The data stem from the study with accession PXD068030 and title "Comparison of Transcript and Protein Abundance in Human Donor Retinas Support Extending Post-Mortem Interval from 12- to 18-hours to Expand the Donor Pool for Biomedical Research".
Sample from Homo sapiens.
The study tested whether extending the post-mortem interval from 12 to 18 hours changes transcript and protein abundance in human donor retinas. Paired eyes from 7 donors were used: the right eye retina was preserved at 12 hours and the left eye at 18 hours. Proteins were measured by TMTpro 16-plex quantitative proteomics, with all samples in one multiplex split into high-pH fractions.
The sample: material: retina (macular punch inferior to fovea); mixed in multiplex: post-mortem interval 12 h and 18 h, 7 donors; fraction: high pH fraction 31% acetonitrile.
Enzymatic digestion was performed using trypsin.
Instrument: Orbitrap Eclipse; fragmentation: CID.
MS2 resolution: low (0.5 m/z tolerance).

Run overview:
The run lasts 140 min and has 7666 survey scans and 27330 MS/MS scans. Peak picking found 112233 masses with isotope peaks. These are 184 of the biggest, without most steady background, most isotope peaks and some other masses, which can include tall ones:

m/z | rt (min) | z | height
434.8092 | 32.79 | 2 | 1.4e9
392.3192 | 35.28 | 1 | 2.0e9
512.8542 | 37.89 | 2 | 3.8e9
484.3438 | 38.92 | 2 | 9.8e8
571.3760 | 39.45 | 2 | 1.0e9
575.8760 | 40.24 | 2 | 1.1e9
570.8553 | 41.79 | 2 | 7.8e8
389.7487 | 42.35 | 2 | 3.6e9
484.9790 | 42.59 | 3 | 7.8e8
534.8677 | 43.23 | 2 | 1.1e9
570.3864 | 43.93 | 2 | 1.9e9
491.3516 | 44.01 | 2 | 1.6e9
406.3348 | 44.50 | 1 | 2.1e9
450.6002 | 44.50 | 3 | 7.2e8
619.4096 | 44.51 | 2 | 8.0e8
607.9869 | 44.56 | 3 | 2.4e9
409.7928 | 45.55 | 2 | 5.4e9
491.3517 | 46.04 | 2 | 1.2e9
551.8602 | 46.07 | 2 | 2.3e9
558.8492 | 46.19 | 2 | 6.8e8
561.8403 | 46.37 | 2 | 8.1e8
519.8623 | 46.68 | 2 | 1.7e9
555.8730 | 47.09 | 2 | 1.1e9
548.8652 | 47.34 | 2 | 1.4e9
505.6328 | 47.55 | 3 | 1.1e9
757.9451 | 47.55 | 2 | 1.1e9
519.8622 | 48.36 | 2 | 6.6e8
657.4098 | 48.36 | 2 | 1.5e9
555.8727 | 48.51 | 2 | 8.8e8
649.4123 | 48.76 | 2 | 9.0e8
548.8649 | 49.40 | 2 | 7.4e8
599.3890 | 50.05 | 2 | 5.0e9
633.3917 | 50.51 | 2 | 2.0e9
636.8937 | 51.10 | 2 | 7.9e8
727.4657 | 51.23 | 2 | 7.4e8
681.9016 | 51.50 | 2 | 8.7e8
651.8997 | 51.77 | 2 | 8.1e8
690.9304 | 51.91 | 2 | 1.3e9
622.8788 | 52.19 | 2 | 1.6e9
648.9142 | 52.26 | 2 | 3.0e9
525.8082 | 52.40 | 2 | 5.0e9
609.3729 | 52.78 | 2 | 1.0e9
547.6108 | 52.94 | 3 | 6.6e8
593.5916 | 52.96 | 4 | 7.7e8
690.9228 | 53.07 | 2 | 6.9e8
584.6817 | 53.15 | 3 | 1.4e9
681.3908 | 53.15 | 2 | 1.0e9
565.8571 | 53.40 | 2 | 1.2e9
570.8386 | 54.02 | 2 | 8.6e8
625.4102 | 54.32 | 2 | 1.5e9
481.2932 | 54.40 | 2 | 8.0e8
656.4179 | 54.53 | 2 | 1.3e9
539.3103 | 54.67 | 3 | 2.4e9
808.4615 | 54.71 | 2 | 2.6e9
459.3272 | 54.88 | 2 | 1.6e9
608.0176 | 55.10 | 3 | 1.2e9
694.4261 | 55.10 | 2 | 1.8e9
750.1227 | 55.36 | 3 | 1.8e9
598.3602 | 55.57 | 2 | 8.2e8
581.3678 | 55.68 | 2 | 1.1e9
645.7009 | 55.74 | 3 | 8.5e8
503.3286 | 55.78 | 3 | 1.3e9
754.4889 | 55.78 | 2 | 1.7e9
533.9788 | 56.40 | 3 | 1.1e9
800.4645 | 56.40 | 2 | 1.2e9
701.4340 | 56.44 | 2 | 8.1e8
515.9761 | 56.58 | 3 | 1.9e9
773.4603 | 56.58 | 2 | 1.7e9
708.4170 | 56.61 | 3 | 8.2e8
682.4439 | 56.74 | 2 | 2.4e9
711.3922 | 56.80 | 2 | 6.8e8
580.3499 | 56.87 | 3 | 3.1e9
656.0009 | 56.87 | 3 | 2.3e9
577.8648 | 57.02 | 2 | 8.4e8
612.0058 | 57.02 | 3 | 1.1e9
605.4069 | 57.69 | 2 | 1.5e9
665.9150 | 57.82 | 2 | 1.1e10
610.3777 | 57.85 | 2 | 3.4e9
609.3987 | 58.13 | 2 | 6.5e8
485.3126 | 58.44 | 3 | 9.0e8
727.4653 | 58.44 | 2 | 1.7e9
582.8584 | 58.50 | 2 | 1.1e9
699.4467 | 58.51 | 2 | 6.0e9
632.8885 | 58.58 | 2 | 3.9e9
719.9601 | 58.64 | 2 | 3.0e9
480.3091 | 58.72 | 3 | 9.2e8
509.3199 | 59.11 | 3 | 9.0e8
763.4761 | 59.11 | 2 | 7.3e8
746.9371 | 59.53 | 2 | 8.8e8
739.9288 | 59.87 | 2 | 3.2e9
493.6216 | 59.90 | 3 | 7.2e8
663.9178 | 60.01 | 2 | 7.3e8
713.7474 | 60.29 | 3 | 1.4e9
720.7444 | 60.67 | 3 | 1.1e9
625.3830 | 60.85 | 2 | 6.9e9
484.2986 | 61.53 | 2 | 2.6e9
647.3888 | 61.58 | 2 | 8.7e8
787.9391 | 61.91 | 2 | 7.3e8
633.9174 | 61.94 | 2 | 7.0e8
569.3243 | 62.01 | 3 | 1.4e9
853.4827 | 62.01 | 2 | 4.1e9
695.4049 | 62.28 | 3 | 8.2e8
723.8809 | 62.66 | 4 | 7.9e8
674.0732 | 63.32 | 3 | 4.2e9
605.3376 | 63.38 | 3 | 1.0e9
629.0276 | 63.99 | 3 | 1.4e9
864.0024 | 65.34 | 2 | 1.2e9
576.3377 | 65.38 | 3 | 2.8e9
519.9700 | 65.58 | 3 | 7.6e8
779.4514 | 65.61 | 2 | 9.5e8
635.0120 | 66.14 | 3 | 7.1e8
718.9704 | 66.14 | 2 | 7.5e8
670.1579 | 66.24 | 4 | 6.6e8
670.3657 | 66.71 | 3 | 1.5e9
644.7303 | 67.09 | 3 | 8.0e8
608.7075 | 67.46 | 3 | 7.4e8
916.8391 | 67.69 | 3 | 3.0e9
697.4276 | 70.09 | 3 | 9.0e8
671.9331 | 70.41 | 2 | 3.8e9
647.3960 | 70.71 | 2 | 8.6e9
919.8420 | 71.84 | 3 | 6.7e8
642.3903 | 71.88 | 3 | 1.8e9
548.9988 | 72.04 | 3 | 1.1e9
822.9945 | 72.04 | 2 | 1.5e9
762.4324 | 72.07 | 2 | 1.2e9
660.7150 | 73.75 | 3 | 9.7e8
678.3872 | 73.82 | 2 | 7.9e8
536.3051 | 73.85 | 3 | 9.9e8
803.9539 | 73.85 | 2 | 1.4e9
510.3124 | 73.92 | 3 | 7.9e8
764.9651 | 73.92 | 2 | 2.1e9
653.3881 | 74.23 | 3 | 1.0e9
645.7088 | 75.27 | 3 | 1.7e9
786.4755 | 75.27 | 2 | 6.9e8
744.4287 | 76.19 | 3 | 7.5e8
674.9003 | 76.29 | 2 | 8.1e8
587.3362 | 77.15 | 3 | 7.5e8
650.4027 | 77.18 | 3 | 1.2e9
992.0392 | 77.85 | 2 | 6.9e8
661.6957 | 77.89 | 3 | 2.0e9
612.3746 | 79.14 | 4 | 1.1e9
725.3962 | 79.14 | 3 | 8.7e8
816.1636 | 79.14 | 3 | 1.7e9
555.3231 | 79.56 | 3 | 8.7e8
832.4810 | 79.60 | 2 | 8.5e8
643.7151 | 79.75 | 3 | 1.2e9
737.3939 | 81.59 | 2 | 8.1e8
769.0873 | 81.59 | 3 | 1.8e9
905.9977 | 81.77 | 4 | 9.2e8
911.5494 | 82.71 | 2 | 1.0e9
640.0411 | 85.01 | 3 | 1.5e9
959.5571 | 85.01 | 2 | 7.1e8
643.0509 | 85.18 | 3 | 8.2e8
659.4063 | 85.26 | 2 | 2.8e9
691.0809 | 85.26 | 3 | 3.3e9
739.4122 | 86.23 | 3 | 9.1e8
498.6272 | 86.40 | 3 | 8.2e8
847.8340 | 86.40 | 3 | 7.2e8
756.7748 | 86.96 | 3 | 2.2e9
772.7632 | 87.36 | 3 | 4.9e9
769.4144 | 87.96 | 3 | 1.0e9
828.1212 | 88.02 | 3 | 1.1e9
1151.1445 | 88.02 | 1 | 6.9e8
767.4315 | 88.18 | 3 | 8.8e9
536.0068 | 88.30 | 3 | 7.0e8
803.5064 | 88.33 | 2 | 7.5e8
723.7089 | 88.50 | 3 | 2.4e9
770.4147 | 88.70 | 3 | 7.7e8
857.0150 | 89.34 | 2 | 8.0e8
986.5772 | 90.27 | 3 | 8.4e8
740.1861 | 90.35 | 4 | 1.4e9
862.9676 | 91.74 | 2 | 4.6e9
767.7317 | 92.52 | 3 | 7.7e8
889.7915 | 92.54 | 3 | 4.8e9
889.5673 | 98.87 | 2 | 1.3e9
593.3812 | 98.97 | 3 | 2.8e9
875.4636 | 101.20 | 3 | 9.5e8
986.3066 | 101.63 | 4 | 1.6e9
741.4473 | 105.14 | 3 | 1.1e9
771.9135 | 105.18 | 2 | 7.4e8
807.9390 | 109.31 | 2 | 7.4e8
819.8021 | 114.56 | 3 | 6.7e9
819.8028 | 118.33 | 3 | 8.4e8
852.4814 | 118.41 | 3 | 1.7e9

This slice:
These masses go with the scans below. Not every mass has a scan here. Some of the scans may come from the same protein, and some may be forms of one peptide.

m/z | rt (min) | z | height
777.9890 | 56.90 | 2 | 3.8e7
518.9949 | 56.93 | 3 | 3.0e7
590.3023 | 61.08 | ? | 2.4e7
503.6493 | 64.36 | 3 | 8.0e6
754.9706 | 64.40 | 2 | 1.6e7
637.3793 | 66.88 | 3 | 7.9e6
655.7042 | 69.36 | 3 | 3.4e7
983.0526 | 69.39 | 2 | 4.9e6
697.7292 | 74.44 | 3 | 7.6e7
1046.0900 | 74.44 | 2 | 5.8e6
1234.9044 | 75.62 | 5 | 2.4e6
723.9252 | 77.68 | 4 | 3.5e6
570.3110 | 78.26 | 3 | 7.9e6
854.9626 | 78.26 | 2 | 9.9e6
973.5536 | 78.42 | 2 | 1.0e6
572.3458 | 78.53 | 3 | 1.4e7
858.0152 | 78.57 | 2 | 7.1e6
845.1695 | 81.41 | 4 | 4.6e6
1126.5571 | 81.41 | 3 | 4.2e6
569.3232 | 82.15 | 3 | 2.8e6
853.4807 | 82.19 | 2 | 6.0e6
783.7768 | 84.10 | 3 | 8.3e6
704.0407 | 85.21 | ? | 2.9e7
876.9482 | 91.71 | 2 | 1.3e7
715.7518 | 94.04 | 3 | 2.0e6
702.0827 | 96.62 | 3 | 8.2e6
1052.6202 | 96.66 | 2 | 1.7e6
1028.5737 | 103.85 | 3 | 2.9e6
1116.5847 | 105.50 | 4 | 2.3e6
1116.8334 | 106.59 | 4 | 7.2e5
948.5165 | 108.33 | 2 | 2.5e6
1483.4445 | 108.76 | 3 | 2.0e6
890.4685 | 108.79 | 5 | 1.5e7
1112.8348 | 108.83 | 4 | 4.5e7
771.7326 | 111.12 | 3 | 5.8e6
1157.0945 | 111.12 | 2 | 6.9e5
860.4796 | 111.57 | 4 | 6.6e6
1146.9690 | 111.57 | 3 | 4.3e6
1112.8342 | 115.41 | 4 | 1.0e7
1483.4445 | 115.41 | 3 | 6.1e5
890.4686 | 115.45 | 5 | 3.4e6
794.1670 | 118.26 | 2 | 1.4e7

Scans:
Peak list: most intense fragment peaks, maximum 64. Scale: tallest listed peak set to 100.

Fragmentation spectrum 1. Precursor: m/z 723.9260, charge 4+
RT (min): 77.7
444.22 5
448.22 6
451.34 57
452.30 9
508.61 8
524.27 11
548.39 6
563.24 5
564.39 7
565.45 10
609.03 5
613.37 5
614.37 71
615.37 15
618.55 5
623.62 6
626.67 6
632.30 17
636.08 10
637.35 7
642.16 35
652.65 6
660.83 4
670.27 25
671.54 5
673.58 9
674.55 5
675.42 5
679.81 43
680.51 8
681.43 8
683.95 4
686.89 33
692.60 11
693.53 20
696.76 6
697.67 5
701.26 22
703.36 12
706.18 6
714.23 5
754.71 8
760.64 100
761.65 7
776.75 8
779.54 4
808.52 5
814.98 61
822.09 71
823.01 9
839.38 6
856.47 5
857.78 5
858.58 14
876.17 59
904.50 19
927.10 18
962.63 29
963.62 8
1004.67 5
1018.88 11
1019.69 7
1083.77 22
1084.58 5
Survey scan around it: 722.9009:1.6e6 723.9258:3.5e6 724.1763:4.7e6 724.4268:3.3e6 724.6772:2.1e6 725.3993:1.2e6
Best hit: [TMTpro]-GQNALVELQTQRPIALELYK[TMTpro] [highly likely, 90%]
Annotated peaks: 822.09 [b12++], 614.37 [y2+], 451.34 [y1+], 679.81 [b10++], 962.63 [b15++], 1083.77 [b17++], 927.10 [b14++], 615.37 [y2+ isotope], 452.30 [y1+ isotope], 856.47 [y4+]

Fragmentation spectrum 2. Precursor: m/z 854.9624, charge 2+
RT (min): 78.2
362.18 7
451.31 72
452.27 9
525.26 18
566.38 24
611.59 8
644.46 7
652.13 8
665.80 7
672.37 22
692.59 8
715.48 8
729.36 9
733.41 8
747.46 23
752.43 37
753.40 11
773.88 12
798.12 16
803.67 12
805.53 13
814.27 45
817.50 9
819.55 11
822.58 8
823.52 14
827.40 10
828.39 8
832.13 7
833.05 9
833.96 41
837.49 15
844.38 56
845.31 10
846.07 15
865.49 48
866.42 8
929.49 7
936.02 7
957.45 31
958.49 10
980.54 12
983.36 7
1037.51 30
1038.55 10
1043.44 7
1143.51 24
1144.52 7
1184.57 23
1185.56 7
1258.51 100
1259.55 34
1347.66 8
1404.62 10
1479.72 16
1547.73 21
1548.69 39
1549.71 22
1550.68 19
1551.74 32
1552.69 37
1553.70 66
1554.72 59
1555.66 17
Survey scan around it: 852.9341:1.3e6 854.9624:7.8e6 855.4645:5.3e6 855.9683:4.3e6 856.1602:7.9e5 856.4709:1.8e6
Best hit: [TMTpro]-GYFGDIWDK[TMTpro] [almost certain, 99%]
Annotated peaks: 1258.51 [b8+], 451.31 [y1+], 844.38 [b5+], 865.49 [y4+], 752.43 [y3+], 1259.55 [b8+ isotope], 957.45 [b6+], 1037.51 [y6+], 1143.51 [b7+], 566.38 [y2+], 1184.57 [y7+], 672.37 [b3+], 525.26 [b2+], 846.07 [prec-H2O++], 980.54 [y5+], 753.40 [y3+ isotope], 958.49 [b6+ isotope], 1038.55 [y6+ isotope], 845.31 [b5+ isotope], 452.27 [y1+ isotope], 729.36 [b4+], 866.42 [y4+ isotope], 1347.66 [y8+], 644.46 [a3+], 1185.56 [y7+ isotope], 362.18 [b1+], 1144.52 [b7+ isotope], 929.49 [a6+]

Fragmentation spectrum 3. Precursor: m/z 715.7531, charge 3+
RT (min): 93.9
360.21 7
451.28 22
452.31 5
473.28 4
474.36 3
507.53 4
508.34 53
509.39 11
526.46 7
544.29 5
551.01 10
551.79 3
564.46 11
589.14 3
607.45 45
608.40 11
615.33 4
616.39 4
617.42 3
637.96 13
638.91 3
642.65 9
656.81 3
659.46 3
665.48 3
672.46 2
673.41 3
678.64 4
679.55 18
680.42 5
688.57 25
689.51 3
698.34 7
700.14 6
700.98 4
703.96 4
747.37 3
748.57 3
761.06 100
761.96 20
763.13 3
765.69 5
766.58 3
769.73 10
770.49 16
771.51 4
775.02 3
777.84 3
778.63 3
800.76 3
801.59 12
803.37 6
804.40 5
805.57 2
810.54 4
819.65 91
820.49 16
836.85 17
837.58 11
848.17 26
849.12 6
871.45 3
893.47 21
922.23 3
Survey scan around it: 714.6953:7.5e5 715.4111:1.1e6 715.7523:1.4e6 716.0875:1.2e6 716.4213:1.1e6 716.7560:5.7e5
Best hit: [TMTpro]-ELAPEAVLFTYVGK[TMTpro] [highly likely, 90%]
Annotated peaks: 761.06 [b11-H2O++], 819.65 [b12++], 508.34 [y2+], 607.45 [y3+], 688.57 [b10++], 451.28 [y1+], 679.55 [b10-H2O++], 770.49 [y4+], 637.96 [b9++], 564.46 [b8++], 608.40 [y3+ isotope], 509.39 [y2+ isotope], 452.31 [y1+ isotope], 771.51 [y4+ isotope], 871.45 [y5+]

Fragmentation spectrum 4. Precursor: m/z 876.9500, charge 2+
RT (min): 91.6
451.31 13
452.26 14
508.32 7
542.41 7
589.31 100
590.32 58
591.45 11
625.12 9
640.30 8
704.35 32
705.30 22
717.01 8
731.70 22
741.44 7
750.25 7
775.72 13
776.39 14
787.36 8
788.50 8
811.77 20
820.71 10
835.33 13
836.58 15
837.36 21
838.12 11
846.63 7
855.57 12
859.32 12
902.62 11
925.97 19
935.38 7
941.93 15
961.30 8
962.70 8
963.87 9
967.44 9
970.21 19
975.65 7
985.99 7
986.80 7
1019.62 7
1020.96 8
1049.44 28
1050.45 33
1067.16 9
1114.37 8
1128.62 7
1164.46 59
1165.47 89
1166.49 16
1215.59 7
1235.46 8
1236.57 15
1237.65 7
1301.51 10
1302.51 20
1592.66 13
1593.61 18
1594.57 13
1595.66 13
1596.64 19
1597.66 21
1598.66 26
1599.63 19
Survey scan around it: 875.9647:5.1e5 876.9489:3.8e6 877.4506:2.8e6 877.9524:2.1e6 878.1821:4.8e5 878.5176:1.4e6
Best hit: [TMTpro]-FSTFFDDAPVFR [almost certain, 98%]
Annotated peaks: 589.31 [y5+], 1164.46 [b7+], 704.35 [y6+], 1049.44 [b6+], 452.26 [b1+], 1301.51 [y11+], 787.36 [b4+], 1235.46 [b8+], 640.30 [b3+]

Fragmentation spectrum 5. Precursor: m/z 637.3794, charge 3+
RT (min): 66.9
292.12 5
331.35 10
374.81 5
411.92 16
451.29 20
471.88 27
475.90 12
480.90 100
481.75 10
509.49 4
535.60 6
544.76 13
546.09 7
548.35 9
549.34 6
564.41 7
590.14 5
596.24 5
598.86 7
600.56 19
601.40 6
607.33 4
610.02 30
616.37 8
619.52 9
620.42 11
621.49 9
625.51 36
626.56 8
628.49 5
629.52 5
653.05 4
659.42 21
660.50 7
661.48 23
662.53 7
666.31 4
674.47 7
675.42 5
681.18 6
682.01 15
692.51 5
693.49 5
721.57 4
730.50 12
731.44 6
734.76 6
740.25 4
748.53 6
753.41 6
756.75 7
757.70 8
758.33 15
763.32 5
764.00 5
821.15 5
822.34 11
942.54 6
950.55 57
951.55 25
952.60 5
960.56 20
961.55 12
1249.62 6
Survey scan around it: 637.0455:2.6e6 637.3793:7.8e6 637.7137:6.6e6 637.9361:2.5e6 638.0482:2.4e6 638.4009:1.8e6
Best hit: [TMTpro]-LQIYQPDSPLK[TMTpro] [almost certain, 99%]
Annotated peaks: 480.90 [y6++], 950.55 [b5+], 625.51 [b8++], 471.88 [y6-H2O++], 951.55 [b5+ isotope], 661.48 [y3+], 659.42 [b3+], 451.29 [y1+], 960.56 [y6+], 411.92 [b4++], 544.76 [y7++], 961.55 [y6+ isotope], 730.50 [b10++ or y4-H2O+], 475.90 [b5++], 331.35 [y3++], 616.37 [b8-H2O++], 660.50 [b3+ isotope], 662.53 [y3+ isotope], 564.41 [y2+], 942.54 [y6-H2O+], 1249.62 [b8+], 748.53 [y4+], 374.81 [y4++]

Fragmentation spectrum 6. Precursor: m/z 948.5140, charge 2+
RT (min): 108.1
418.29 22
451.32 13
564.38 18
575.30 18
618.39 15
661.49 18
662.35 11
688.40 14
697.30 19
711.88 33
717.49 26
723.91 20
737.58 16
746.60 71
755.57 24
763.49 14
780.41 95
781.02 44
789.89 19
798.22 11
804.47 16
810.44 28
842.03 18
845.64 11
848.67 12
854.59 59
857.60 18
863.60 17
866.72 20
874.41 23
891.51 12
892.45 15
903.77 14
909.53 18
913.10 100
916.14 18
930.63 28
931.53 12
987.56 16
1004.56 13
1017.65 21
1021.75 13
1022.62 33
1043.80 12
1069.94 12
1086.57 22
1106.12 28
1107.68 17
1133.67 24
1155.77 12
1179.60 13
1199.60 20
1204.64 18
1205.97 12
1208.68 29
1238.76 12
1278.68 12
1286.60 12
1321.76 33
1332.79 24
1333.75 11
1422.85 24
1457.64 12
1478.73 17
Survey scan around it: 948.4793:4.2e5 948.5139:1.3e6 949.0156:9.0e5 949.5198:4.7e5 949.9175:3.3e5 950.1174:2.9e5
Best hit: [TMTpro]-LWISSLEAQNLGNF [almost certain, 99%]
Annotated peaks: 717.49 [b3+], 1332.79 [b9+], 1133.67 [b7+], 418.29 [b1+], 1204.64 [b8+], 564.38 [y5+], 863.60 [a5+], 1478.73 [y13+], 804.47 [b4+], 892.45 [y8+], 763.49 [y7+], 1179.60 [y11+], 1004.56 [b6+], 891.51 [b5+], 1333.75 [b9+ isotope]

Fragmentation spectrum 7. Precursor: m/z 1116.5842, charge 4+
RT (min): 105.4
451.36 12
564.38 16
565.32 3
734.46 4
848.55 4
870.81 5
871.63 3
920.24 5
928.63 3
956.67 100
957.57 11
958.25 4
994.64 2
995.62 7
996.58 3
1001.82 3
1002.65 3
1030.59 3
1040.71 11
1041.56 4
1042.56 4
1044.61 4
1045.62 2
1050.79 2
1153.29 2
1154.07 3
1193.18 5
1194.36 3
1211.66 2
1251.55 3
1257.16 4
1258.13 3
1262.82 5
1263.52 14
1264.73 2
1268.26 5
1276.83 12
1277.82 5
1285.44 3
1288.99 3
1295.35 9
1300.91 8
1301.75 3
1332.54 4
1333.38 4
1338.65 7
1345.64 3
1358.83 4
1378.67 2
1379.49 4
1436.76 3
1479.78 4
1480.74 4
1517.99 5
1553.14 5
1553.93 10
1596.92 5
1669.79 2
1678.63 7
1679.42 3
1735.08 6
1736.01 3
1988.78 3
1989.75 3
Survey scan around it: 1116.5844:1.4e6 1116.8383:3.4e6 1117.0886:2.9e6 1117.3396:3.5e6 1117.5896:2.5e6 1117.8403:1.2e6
Best hit: [TMTpro]-GDFLASLENDIK[TMTpro]PAFGTNQEDYASYIM[Oxidation]NGIIK[TMTpro] [highly likely, 90%]
Annotated peaks: 956.67 [b12++], 564.38 [y2+], 451.36 [y1+], 1276.83 [y20++], 1040.71 [b14++], 995.62 [y6+], 1678.63 [b25++], 1735.08 [b26++], 1596.92 [b24++], 1517.99 [b22++], 1479.78 [b11+], 734.46 [y4+], 1480.74 [b11+ isotope], 848.55 [y5+], 1358.83 [y9+], 565.32 [y2+ isotope], 1251.55 [b9+], 996.58 [y6+ isotope], 1378.67 [b20++]

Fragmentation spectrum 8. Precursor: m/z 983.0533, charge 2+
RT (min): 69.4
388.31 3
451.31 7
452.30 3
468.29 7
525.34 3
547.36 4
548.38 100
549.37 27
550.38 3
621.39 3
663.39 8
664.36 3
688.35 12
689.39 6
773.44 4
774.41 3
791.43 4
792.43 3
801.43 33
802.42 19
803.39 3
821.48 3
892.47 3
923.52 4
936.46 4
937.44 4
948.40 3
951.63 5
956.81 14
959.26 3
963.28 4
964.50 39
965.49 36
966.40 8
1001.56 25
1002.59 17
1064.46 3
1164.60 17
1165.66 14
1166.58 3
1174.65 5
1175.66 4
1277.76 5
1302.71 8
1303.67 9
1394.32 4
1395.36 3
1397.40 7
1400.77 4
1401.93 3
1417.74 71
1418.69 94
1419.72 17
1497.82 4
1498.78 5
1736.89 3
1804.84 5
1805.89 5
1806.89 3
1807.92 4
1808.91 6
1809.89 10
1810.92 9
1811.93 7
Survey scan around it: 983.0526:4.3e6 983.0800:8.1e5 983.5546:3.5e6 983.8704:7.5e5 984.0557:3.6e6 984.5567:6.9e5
Best hit: [TMTpro]-YGYIYPLQDPK[TMTpro] [almost certain, 99%]
Annotated peaks: 548.38 [y2+], 1417.74 [b9+], 964.50 [b5+], 801.43 [b4+], 549.37 [y2+ isotope], 1001.56 [y6+], 802.42 [b4+ isotope], 1164.60 [y7+], 1002.59 [y6+ isotope], 1165.66 [y7+ isotope], 688.35 [b3+], 1302.71 [b8+], 663.39 [y3+], 468.29 [b1+], 451.31 [y1+], 689.39 [b3+ isotope], 1277.76 [y8+], 1174.65 [b7+], 936.46 [a5+], 791.43 [y4+], 1175.66 [b7+ isotope], 1400.77 [b9-NH3+], 1401.93 [b9-NH3+ isotope], 664.36 [y3+ isotope], 525.34 [b2+], 452.30 [y1+ isotope]

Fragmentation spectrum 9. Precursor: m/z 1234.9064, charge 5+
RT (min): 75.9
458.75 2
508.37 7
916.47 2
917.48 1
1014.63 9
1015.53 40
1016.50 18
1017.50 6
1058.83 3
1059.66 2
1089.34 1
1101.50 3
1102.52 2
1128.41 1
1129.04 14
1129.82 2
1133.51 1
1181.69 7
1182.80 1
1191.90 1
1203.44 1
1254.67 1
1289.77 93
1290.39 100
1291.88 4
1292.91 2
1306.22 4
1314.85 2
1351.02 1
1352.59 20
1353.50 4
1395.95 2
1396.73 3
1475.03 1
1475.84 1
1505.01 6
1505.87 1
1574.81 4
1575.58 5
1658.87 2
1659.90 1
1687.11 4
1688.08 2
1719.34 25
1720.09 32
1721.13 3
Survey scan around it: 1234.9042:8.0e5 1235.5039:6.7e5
Best hit: no peptide assigned

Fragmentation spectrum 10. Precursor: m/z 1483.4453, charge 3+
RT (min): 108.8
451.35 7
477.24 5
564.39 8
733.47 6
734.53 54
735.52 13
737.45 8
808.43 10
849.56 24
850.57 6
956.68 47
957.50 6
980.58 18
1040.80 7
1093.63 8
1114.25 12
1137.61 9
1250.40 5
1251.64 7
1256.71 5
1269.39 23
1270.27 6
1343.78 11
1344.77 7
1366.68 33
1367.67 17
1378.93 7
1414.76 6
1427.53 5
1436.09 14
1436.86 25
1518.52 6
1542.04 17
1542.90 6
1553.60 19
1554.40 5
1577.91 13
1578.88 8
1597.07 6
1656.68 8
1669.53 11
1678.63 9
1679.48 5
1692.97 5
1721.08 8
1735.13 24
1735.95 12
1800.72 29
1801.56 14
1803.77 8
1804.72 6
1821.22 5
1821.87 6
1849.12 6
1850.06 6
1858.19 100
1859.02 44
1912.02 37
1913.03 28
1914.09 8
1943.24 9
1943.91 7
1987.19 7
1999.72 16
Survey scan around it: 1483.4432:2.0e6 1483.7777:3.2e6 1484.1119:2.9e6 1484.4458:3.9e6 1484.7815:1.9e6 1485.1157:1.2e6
Relative to scan 7, the neutral mass is about 14.99 Da lighter. Shared peaks include that scan's b14++, b20++, b24++, b25++, b26++, y1+, y2+ and y4+. Shifted by that mass, divided by the ion's charge: scan 7's y6+ to 980.58, y9+ to 1343.78, y20++ to 1269.39.
Best hit: [TMTpro]-GDFLASLENDIK[TMTpro]PAFGTNQEDYASYIMN[Deamidated]GIIK[TMTpro] [almost certain, 98%]
Annotated peaks: 1858.19 [b28++], 734.53 [y4+], 956.68 [b12++], 1912.02 [b12+], 1366.68 [b10+], 1800.72 [b27++], 849.56 [y5+], 1735.13 [b26++], 1269.39 [y20++], 1553.60 [b23++], 980.58 [y6+], 1542.04 [y22++], 1367.67 [b10+ isotope], 1999.72 [b31++], 1436.09 [b21++], 1577.91 [y11+], 735.52 [y4+ isotope], 1114.25 [b15++], 1343.78 [y9+], 1669.53 [b25-H2O++], 808.43 [b5+], 1943.24 [b30++], 1137.61 [b8+], 1678.63 [b25++], 1578.88 [y11+ isotope], 1093.63 [y7+], 1721.08 [y25++], 737.45 [b4+], 564.39 [y2+], 1656.68 [y24++], 1040.80 [b14++], 1378.93 [b20++], 1344.77 [y9+ isotope], 1251.64 [b9+], 451.35 [y1+], 1414.76 [y10+], 1849.12 [b28-H2O++], 850.57 [y5+ isotope], 1597.07 [b24++], 1821.87 [y13+], 1256.71 [y8+], 477.24 [b2+], 1692.97 [y12+], 1821.22 [y27++], 1250.40 [b18++]

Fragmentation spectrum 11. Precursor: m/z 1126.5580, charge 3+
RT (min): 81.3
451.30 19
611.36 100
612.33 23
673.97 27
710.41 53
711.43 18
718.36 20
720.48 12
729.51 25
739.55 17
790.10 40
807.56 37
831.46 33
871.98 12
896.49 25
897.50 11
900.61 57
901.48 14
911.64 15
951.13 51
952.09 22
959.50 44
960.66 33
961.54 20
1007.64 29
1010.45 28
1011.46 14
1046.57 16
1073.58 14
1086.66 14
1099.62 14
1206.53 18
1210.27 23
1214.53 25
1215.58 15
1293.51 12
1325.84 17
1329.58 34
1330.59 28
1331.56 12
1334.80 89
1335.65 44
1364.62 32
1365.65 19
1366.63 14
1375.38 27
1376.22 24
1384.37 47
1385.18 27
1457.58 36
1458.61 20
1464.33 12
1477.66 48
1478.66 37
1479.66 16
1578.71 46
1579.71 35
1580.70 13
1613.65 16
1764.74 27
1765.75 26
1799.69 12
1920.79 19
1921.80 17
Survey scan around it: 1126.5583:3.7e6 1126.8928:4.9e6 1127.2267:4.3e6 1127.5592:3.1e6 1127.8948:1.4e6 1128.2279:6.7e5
Best hit: [TMTpro]-VWQIQSC[Carbamidomethyl]SALTGEGVQDGM[Oxidation]NWVC[Carbamidomethyl]K[TMTpro] [almost certain, 99%]
Annotated peaks: 611.36 [y2+], 1334.80 [b21++], 900.61 [y13++], 710.41 [y3+], 951.13 [y14++], 1477.66 [b10+], 1384.37 [b22++], 1578.71 [b11+], 959.50 [b5+], 807.56 [y11++], 1478.66 [b10+ isotope], 1457.58 [y9+], 1579.71 [b11+ isotope], 1329.58 [y8+], 960.66 [b5+ isotope], 831.46 [b4+], 1364.62 [b9+], 1007.64 [y15++], 1010.45 [y5+], 1764.74 [b13+], 1765.75 [b13+ isotope], 729.51 [y9++], 1214.53 [y7+], 896.49 [y4+], 1210.27 [y19++], 612.33 [y2+ isotope], 718.36 [b3+], 1458.61 [y9+ isotope], 451.30 [y1+], 1365.65 [b9+ isotope], 1920.79 [b15+], 711.43 [y3+ isotope], 1206.53 [b7+], 1325.84 [b21-H2O++], 739.55 [b10++], 1921.80 [b15+ isotope], 1046.57 [b6+], 1613.65 [y11+], 911.64 [b14++], 1215.58 [y7+ isotope], 1073.58 [b17-H2O++], 1086.66 [y17++], 1011.46 [y5+ isotope], 1293.51 [b8+], 1799.69 [y13+], 1464.33 [b23++], 871.98 [y12++], 897.50 [y4+ isotope]

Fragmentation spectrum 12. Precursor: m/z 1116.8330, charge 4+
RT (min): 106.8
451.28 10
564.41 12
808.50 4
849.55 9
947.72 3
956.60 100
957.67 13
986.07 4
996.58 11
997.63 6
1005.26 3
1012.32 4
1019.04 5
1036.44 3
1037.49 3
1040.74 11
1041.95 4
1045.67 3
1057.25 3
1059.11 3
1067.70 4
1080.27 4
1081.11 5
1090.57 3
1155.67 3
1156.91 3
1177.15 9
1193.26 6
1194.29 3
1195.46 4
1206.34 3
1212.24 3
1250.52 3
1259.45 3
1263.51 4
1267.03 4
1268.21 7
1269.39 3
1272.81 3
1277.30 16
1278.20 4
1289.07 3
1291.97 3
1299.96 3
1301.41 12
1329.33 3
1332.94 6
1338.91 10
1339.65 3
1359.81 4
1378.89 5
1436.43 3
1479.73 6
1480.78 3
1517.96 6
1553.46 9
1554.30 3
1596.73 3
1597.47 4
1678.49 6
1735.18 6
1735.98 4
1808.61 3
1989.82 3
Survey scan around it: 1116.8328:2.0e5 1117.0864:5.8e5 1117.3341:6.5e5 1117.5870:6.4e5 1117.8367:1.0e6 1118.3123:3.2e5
Against scan 7, this peptide measures about 1.00 Da heavier. Shared peaks include that scan's b12++, b20++, b22++, b24++, b25++, y1+, y2+ and y20++.
Best hit: [TMTpro]-GDFLASLENDIK[TMTpro]PAFGTNQEDYASYIM[Oxidation]N[Deamidated]GIIK[TMTpro] [highly likely, 95%]
Annotated peaks: 956.60 [b12++], 1277.30 [y20++], 564.41 [y2+], 996.58 [y6+], 1040.74 [b14++ or y15++], 451.28 [y1+], 849.55 [y5+], 1553.46 [b23++], 1268.21 [y20-H2O++], 1479.73 [b11+], 997.63 [y6+ isotope], 1678.49 [b25++], 1517.96 [b22++], 1378.89 [b20++], 1359.81 [y9+], 808.50 [b5+], 1436.43 [b21++], 1596.73 [b24++], 1480.78 [b11+ isotope], 1808.61 [b27++], 1272.81 [y8+], 1005.26 [b13++]

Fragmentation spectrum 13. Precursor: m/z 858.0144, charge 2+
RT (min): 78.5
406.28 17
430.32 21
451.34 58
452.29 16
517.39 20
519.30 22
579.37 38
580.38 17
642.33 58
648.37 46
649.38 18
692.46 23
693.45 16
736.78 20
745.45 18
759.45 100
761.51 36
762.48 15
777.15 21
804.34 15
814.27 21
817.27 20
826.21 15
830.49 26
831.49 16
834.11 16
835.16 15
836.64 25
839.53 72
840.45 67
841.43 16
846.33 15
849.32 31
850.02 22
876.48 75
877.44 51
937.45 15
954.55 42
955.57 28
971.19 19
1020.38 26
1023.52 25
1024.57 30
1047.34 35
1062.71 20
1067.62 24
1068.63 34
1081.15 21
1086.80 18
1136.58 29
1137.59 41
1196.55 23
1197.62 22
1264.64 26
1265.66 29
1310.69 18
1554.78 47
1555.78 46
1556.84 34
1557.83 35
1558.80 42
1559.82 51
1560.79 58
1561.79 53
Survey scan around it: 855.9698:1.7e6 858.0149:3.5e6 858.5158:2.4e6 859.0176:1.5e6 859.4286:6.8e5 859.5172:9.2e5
Best hit: [TMTpro]-TIEIDFLQK[TMTpro] [almost certain, 99%]
Annotated peaks: 876.48 [b5+], 839.53 [y4+], 451.34 [y1+], 877.44 [b5+ isotope], 648.37 [b3+], 954.55 [y5+], 579.37 [y2+], 761.51 [b4+], 849.32 [prec-H2O++], 1136.58 [b7+], 955.57 [y5+ isotope], 1264.64 [b8+], 1023.52 [b6+], 1067.62 [y6+], 1196.55 [y7+], 692.46 [y3+], 519.30 [b2+], 649.38 [b3+ isotope], 406.28 [b1+], 580.38 [y2+ isotope], 452.29 [y1+ isotope], 762.48 [b4+ isotope]

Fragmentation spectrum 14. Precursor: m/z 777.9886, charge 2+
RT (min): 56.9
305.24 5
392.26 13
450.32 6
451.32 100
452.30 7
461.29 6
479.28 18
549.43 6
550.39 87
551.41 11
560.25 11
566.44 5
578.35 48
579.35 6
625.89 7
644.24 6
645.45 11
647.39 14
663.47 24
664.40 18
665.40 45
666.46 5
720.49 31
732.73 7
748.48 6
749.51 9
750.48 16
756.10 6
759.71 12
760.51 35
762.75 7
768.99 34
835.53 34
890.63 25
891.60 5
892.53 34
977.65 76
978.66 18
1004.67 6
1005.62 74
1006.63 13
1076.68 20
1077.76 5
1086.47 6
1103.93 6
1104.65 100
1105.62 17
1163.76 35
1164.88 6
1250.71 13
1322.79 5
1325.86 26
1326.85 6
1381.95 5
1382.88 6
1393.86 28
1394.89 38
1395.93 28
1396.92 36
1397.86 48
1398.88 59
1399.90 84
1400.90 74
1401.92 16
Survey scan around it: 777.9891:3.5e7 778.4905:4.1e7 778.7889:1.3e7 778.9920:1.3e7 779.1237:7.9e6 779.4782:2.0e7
Best hit: [TMTpro]-SSVSLGGIVK[TMTpro] [almost certain, 99%]
Annotated peaks: 1104.65 [b9+], 451.32 [y1+ or a2+], 550.39 [y2+ or a3+], 977.65 [y7+], 1005.62 [b8+], 578.35 [b3+], 665.40 [b4+], 1163.76 [y9+], 760.51 [b5-H2O+ or y5-NH3+], 892.53 [b7+], 768.99 [prec-H2O++], 835.53 [b6+], 720.49 [y4+], 890.63 [y6+], 663.47 [y3+], 1076.68 [y8+], 978.66 [y7+ isotope], 479.28 [b2+], 1105.62 [b9+ isotope], 750.48 [a5+], 647.39 [b4-H2O+], 1006.63 [b8+ isotope], 392.26 [b1+], 560.25 [b3-H2O+], 645.45 [y3-H2O+], 1164.88 [y9+ isotope], 579.35 [b3+ isotope], 461.29 [b2-H2O+], 666.46 [b4+ isotope], 891.60 [y6+ isotope], 1077.76 [y8+ isotope]

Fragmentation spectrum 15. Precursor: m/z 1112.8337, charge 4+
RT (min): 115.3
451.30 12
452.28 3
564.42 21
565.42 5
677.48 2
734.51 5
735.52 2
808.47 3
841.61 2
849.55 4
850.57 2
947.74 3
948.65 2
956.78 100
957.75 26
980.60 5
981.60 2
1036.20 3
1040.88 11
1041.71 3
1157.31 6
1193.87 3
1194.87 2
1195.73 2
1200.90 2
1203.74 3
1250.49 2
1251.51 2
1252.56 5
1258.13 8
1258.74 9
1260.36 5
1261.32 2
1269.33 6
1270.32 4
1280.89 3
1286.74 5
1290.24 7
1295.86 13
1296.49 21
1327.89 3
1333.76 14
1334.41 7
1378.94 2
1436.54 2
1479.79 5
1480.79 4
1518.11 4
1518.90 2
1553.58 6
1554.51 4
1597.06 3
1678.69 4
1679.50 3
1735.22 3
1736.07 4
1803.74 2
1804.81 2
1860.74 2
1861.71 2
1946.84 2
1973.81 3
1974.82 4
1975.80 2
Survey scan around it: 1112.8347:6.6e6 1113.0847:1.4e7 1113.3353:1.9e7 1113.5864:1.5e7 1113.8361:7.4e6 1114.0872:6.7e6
The same neutral mass as scan 10, in a different charge state, but 7 min later. Shared peaks include scan 10's b23++, b24++, y1+, y2+, y4+, y5+, y6+ and y20++.
Best hit: [TMTpro]-GDFLASLENDIK[TMTpro]PAFGTNQEDYASYIMN[Deamidated]GIIK[TMTpro] [highly likely, 95%]
Annotated peaks: 956.78 [b12++], 564.42 [y2+], 451.30 [y1+], 1040.88 [b14++], 1269.33 [y20++], 1553.58 [b23++], 565.42 [y2+ isotope], 734.51 [y4+], 980.60 [y6+], 1479.79 [b11+], 849.55 [y5+], 1480.79 [b11+ isotope], 1597.06 [b24++], 808.47 [b5+], 452.28 [y1+ isotope], 981.60 [y6+ isotope], 735.52 [y4+ isotope], 850.57 [y5+ isotope], 677.48 [y3+]

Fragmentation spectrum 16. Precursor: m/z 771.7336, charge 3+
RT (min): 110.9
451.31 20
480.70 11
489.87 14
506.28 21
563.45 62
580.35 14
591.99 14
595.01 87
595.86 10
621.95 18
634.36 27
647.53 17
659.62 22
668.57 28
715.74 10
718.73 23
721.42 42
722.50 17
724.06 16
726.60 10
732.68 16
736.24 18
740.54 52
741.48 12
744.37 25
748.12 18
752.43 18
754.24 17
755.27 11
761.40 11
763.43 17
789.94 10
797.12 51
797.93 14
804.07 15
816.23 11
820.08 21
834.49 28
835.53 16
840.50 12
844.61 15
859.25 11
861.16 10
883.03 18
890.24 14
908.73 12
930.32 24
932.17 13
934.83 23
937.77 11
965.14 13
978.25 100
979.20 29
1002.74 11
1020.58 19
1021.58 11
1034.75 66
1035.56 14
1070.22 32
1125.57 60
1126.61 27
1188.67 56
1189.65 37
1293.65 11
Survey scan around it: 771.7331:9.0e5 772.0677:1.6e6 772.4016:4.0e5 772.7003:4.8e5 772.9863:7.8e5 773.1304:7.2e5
Best hit: [TMTpro]-DDVESQFPAWISQFLAR [almost certain, 99%]
Annotated peaks: 978.25 [b14++], 595.01 [y10++], 1034.75 [b15++], 563.45 [b7++], 1125.57 [b7+], 1188.67 [y10+], 740.54 [b10++], 797.12 [b11++], 721.42 [y6+], 1189.65 [y10+ isotope], 1070.22 [b16++], 834.49 [y7+], 668.57 [y11++], 1126.61 [b7+ isotope], 634.36 [y5+ or b3+], 506.28 [y4+], 1020.58 [y8+], 722.50 [y6+ isotope], 763.43 [b4+], 647.53 [b9++], 835.53 [y7+ isotope], 732.68 [y12++], 890.24 [y15++], 840.50 [y14++ or b12++], 1293.65 [b9+], 1021.58 [y8+ isotope]

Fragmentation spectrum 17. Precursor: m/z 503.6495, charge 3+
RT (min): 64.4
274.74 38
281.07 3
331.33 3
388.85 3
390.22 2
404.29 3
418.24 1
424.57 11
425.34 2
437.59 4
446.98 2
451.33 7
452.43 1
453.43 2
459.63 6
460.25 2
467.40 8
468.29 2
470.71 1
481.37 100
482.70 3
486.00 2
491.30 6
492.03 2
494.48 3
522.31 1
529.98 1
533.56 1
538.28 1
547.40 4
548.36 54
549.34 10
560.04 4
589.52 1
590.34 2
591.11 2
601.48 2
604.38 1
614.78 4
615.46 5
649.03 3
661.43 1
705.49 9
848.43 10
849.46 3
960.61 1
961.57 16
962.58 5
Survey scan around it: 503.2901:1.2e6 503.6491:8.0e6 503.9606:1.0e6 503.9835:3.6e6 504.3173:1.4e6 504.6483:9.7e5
Best hit: [TMTpro]-VEAPFIPK[TMTpro] [highly likely, 85%]
Annotated peaks: 481.37 [b6++], 548.36 [y2+], 274.74 [y2++], 961.57 [b6+], 424.57 [b5++], 848.43 [b5+], 549.34 [y2+ isotope], 451.33 [y1+], 962.58 [b6+ isotope], 331.33 [y3++], 404.29 [b1+], 849.46 [b5+ isotope], 452.43 [y1+ isotope]

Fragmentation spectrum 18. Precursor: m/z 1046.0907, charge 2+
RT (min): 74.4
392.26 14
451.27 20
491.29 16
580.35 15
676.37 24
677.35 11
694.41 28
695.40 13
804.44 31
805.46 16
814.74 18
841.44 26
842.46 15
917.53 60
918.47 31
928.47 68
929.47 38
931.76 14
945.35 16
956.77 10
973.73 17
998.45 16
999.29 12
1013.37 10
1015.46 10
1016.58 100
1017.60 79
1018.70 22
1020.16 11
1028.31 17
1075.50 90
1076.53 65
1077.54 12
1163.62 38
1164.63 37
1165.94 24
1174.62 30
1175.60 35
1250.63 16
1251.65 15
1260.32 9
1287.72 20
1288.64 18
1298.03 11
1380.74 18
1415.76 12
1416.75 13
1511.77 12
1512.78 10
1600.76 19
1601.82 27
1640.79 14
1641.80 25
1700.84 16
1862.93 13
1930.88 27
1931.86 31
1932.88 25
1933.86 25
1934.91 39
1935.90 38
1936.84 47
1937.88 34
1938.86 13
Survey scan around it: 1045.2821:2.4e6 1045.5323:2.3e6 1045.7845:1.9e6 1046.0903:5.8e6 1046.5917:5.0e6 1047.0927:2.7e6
Best hit: [TMTpro]-SVGQQLVFSFNEK[TMTpro] [almost certain, 99%]
Annotated peaks: 1016.58 [b7+], 1075.50 [y6+], 1017.60 [b7+ isotope], 928.47 [y5+], 1076.53 [y6+ isotope], 917.53 [b6+], 929.47 [y5+ isotope], 1163.62 [b8+], 918.47 [b6+ isotope], 804.44 [b5+], 1174.62 [y7+], 694.41 [y3+], 841.44 [y4+], 676.37 [b4+], 1287.72 [y8+], 451.27 [y1+], 1600.76 [y11+], 1380.74 [b10-NH3+], 1288.64 [y8+ isotope], 1250.63 [b9+], 805.46 [b5+ isotope], 491.29 [b2+], 842.46 [y4+ isotope], 1251.65 [b9+ isotope], 580.35 [y2+], 392.26 [b1+], 1640.79 [b12+], 695.40 [y3+ isotope], 1415.76 [y9+], 1511.77 [b11+], 1512.78 [b11+ isotope]

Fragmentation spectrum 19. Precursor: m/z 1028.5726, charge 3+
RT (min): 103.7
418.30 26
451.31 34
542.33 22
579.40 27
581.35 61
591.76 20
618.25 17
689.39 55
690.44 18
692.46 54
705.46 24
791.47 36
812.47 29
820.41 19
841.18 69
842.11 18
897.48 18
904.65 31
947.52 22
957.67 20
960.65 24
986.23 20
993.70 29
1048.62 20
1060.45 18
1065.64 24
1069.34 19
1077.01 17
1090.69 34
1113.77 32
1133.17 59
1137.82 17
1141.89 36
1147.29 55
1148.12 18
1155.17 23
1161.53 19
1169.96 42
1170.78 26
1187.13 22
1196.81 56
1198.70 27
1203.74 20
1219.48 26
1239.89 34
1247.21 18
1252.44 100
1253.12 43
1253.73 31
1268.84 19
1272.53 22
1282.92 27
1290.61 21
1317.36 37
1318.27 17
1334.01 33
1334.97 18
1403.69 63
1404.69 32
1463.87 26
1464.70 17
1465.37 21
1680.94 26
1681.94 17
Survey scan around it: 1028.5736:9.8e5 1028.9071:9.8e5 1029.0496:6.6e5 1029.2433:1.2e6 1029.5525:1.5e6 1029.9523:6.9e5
Best hit: [TMTpro]-LYPPGDVDEIPEWVHQLVIQK[TMTpro] [almost certain, 99%]
Annotated peaks: 1252.44 [y19++], 841.18 [y11++], 1403.69 [b10+], 581.35 [b2+], 1196.81 [b18++], 1147.29 [b17++], 692.46 [y3+], 1253.12 [b19++], 1317.36 [b20++], 791.47 [y4+], 451.31 [y1+], 1090.69 [b16++], 1334.01 [y20++], 1404.69 [b10+ isotope], 904.65 [y5+], 579.40 [y2+], 418.30 [b1+], 1680.94 [y11+], 1155.17 [y17++], 947.52 [b6+], 1290.61 [b9+], 1203.74 [y18++], 1069.34 [y15++], 1268.84 [y8+], 1161.53 [b8+], 897.48 [y12++], 1681.94 [y11+ isotope]

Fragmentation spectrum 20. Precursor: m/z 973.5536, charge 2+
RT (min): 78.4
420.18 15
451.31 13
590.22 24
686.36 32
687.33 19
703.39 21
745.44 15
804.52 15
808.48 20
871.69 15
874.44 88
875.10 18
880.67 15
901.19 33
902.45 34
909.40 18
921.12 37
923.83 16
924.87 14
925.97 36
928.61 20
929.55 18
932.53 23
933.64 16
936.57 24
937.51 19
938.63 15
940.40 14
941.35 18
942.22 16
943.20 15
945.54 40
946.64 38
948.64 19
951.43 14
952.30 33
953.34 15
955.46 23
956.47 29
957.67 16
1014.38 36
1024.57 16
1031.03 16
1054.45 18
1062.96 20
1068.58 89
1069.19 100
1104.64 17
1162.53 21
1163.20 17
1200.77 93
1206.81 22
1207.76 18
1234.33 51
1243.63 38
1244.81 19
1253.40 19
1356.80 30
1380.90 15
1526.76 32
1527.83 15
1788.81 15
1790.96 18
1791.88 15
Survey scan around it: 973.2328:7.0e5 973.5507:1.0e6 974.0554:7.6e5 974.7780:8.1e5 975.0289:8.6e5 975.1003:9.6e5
Best hit: [TMTpro]-DGIITQLTANLQQAR [highly likely, 90%]
Annotated peaks: 1243.63 [y11+], 1014.38 [y9+], 901.19 [y8+], 1526.76 [y14+], 1356.80 [y12+], 590.22 [b3+], 932.53 [b6+], 703.39 [b4+], 1244.81 [y11+ isotope], 933.64 [b6+ isotope], 804.52 [b5+], 420.18 [b1+], 1527.83 [y14+ isotope], 451.31 [y8++]

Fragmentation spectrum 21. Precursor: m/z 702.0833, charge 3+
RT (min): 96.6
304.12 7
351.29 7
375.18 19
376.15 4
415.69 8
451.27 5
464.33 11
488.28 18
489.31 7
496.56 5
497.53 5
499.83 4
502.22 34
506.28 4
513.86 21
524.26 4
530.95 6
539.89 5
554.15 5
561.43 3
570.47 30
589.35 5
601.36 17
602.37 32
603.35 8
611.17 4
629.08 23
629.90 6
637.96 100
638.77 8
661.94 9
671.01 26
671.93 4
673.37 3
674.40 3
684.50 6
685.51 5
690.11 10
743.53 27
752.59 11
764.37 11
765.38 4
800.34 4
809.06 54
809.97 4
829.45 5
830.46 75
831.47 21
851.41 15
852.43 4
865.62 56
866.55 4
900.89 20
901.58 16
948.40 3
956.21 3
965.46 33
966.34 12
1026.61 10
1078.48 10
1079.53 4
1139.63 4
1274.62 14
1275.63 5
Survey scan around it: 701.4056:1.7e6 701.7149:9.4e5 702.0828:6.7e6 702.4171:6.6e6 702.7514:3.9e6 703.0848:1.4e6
Best hit: [TMTpro]-ALLVEPVINSYLLAER [almost certain, 99%]
Annotated peaks: 637.96 [y11++], 830.46 [b5+], 865.62 [b13++], 809.06 [b12++], 965.46 [y8+], 602.37 [b3+], 570.47 [b8++], 743.53 [b11-H2O++ or y13-NH3++], 671.01 [b10++], 513.86 [b7++], 831.47 [b5+ isotope], 900.89 [b14++], 375.18 [y3+], 488.28 [y4+], 601.36 [y5+], 851.41 [y7+], 1274.62 [y11+], 966.34 [y8+ isotope], 752.59 [b11++], 764.37 [y6+], 464.33 [b6++], 1026.61 [b7+], 1078.48 [y9+], 661.94 [b10-H2O++], 415.69 [b5++], 603.35 [b3+ isotope], 304.12 [y2+], 489.31 [b2+], 539.89 [y9++], 1275.63 [y11+ isotope], 589.35 [y10++], 852.43 [y7+ isotope], 1079.53 [y9+ isotope], 765.38 [y6+ isotope], 1139.63 [b8+], 948.40 [y8-NH3+], 561.43 [b8-H2O++]

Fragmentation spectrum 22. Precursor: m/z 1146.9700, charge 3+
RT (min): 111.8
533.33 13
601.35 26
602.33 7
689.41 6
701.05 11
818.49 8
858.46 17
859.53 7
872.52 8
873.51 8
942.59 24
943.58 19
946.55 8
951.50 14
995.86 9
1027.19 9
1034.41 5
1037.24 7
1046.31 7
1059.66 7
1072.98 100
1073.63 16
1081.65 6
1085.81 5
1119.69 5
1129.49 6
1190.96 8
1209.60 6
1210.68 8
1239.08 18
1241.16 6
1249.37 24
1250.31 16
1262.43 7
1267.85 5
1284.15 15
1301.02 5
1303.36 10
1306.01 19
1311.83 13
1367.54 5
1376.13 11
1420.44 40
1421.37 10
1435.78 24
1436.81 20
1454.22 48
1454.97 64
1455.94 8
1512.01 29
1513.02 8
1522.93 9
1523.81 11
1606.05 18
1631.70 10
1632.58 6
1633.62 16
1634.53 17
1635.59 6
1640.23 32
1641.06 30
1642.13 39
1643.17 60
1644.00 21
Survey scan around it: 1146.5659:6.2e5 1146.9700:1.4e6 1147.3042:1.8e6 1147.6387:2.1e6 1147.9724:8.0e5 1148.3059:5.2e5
Best hit: [TMTpro]-IDGVEQLNNILVIGMTNRPDLIDEALLR [highly likely, 85%]
Annotated peaks: 1454.22 [y26++], 601.35 [y5+], 1249.37 [b20++], 942.59 [y8+], 1306.01 [b21++], 533.33 [b2+], 1376.13 [y24++], 701.05 [b10++], 818.49 [b5+], 946.55 [b6+], 1190.96 [y21++], 602.33 [y5+ isotope], 1059.66 [b7+], 689.41 [b4+]

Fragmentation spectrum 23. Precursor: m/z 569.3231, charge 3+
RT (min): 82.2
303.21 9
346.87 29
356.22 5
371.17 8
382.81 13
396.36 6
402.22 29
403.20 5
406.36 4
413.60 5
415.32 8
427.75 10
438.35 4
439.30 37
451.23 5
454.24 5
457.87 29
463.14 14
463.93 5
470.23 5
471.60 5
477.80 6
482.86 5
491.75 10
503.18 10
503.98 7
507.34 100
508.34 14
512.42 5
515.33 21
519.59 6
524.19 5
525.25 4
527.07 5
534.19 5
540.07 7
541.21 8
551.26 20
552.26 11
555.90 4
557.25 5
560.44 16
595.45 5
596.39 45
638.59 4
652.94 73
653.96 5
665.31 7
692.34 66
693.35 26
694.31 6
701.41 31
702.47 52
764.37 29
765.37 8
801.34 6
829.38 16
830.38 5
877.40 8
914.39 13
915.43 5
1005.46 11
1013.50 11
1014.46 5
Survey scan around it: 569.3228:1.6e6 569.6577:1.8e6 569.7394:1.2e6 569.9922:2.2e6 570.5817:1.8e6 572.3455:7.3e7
Best hit: [TMTpro]-TGSDVLQWIVQR [almost certain, 99%]
Annotated peaks: 652.94 [b9++], 702.47 [b10++], 596.39 [b8++], 439.30 [b6++], 701.41 [y5+], 402.22 [y3+], 764.37 [b5+], 515.33 [y4+], 829.38 [y6+], 382.81 [b5++], 1005.46 [b7+], 503.18 [b7++], 303.21 [y2+], 877.40 [b6+], 765.37 [b5+ isotope], 415.32 [y6++], 665.31 [b4+], 830.38 [y6+ isotope], 403.20 [y3+ isotope]

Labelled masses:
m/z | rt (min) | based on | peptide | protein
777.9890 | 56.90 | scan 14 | [TMTpro]-SSVSLGGIVK[TMTpro] | RGS9
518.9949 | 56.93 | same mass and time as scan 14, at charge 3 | [TMTpro]-SSVSLGGIVK[TMTpro] | RGS9
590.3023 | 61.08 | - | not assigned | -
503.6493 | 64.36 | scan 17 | [TMTpro]-VEAPFIPK[TMTpro] | -
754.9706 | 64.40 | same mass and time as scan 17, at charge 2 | [TMTpro]-VEAPFIPK[TMTpro] | -
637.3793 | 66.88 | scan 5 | [TMTpro]-LQIYQPDSPLK[TMTpro] | RALGAPA1
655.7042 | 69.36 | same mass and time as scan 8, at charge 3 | [TMTpro]-YGYIYPLQDPK[TMTpro] | RGS9
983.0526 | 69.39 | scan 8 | [TMTpro]-YGYIYPLQDPK[TMTpro] | RGS9
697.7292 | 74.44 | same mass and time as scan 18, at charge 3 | [TMTpro]-SVGQQLVFSFNEK[TMTpro] | NSF
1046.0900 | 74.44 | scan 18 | [TMTpro]-SVGQQLVFSFNEK[TMTpro] | NSF
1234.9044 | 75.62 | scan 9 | not assigned | -
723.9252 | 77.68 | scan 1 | [TMTpro]-GQNALVELQTQRPIALELYK[TMTpro] | HBS1L
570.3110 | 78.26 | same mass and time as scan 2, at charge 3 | [TMTpro]-GYFGDIWDK[TMTpro] | FAAH
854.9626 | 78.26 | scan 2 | [TMTpro]-GYFGDIWDK[TMTpro] | FAAH
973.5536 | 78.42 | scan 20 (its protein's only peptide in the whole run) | [TMTpro]-DGIITQLTANLQQAR | AKAP9 (rests on one peptide)
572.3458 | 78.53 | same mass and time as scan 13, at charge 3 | [TMTpro]-TIEIDFLQK[TMTpro] | NSF
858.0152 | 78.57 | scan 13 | [TMTpro]-TIEIDFLQK[TMTpro] | NSF
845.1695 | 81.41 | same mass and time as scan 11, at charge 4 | [TMTpro]-VWQIQSC[Carbamidomethyl]SALTGEGVQDGM[Oxidation]NWVC[Carbamidomethyl]K[TMTpro] | ARL3
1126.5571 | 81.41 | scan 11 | [TMTpro]-VWQIQSC[Carbamidomethyl]SALTGEGVQDGM[Oxidation]NWVC[Carbamidomethyl]K[TMTpro] | ARL3
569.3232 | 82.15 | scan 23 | [TMTpro]-TGSDVLQWIVQR | RGS9
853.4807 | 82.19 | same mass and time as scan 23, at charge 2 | [TMTpro]-TGSDVLQWIVQR | RGS9
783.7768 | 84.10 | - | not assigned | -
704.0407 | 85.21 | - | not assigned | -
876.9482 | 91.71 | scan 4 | [TMTpro]-FSTFFDDAPVFR | DHX16
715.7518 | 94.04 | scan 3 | [TMTpro]-ELAPEAVLFTYVGK[TMTpro] | FAAH
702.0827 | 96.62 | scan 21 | [TMTpro]-ALLVEPVINSYLLAER | TGM2
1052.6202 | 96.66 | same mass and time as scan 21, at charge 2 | [TMTpro]-ALLVEPVINSYLLAER | TGM2
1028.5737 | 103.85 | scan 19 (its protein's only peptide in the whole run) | [TMTpro]-LYPPGDVDEIPEWVHQLVIQK[TMTpro] | ALKBH5 (rests on one peptide)
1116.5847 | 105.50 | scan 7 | [TMTpro]-GDFLASLENDIK[TMTpro]PAFGTNQEDYASYIM[Oxidation]NGIIK[TMTpro] | NSF
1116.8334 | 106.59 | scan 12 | [TMTpro]-GDFLASLENDIK[TMTpro]PAFGTNQEDYASYIM[Oxidation]N[Deamidated]GIIK[TMTpro] | NSF
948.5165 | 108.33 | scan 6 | [TMTpro]-LWISSLEAQNLGNF | RGS9
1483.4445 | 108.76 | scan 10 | [TMTpro]-GDFLASLENDIK[TMTpro]PAFGTNQEDYASYIMN[Deamidated]GIIK[TMTpro] | NSF
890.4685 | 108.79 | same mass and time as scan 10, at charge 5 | [TMTpro]-GDFLASLENDIK[TMTpro]PAFGTNQEDYASYIMN[Deamidated]GIIK[TMTpro] | NSF
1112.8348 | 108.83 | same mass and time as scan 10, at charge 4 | [TMTpro]-GDFLASLENDIK[TMTpro]PAFGTNQEDYASYIMN[Deamidated]GIIK[TMTpro] | NSF
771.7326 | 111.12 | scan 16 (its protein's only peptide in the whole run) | [TMTpro]-DDVESQFPAWISQFLAR | SUN2 (rests on one peptide)
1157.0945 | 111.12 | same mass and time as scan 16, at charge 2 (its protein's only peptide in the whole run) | [TMTpro]-DDVESQFPAWISQFLAR | SUN2 (rests on one peptide)
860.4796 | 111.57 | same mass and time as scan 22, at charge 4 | [TMTpro]-IDGVEQLNNILVIGMTNRPDLIDEALLR | NSF
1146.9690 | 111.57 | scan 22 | [TMTpro]-IDGVEQLNNILVIGMTNRPDLIDEALLR | NSF
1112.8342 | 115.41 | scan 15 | [TMTpro]-GDFLASLENDIK[TMTpro]PAFGTNQEDYASYIMN[Deamidated]GIIK[TMTpro] | NSF
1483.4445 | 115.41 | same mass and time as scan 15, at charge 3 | [TMTpro]-GDFLASLENDIK[TMTpro]PAFGTNQEDYASYIMN[Deamidated]GIIK[TMTpro] | NSF
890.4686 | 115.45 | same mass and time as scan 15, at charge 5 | [TMTpro]-GDFLASLENDIK[TMTpro]PAFGTNQEDYASYIMN[Deamidated]GIIK[TMTpro] | NSF
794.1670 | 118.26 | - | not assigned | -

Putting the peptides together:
- Scans 2 and 3: 2 peptides of Fatty-acid amide hydrolase 1 (FAAH, O00519). These scans cover residues 90-103 and 525-533 of its 579 residues.
- Scans 6, 8, 14 and 23: 4 peptides of Regulator of G-protein signaling 9 (RGS9, O75916). These scans cover residues 51-76, 80-90 and 243-252 of its 674 residues.
- Scans 7, 10, 12, 13, 15, 18 and 22: 4 peptides of Vesicle-fusing ATPase (NSF, P46459). These scans cover residues 96-104, 131-143, 358-385 and 478-509 of its 744 residues.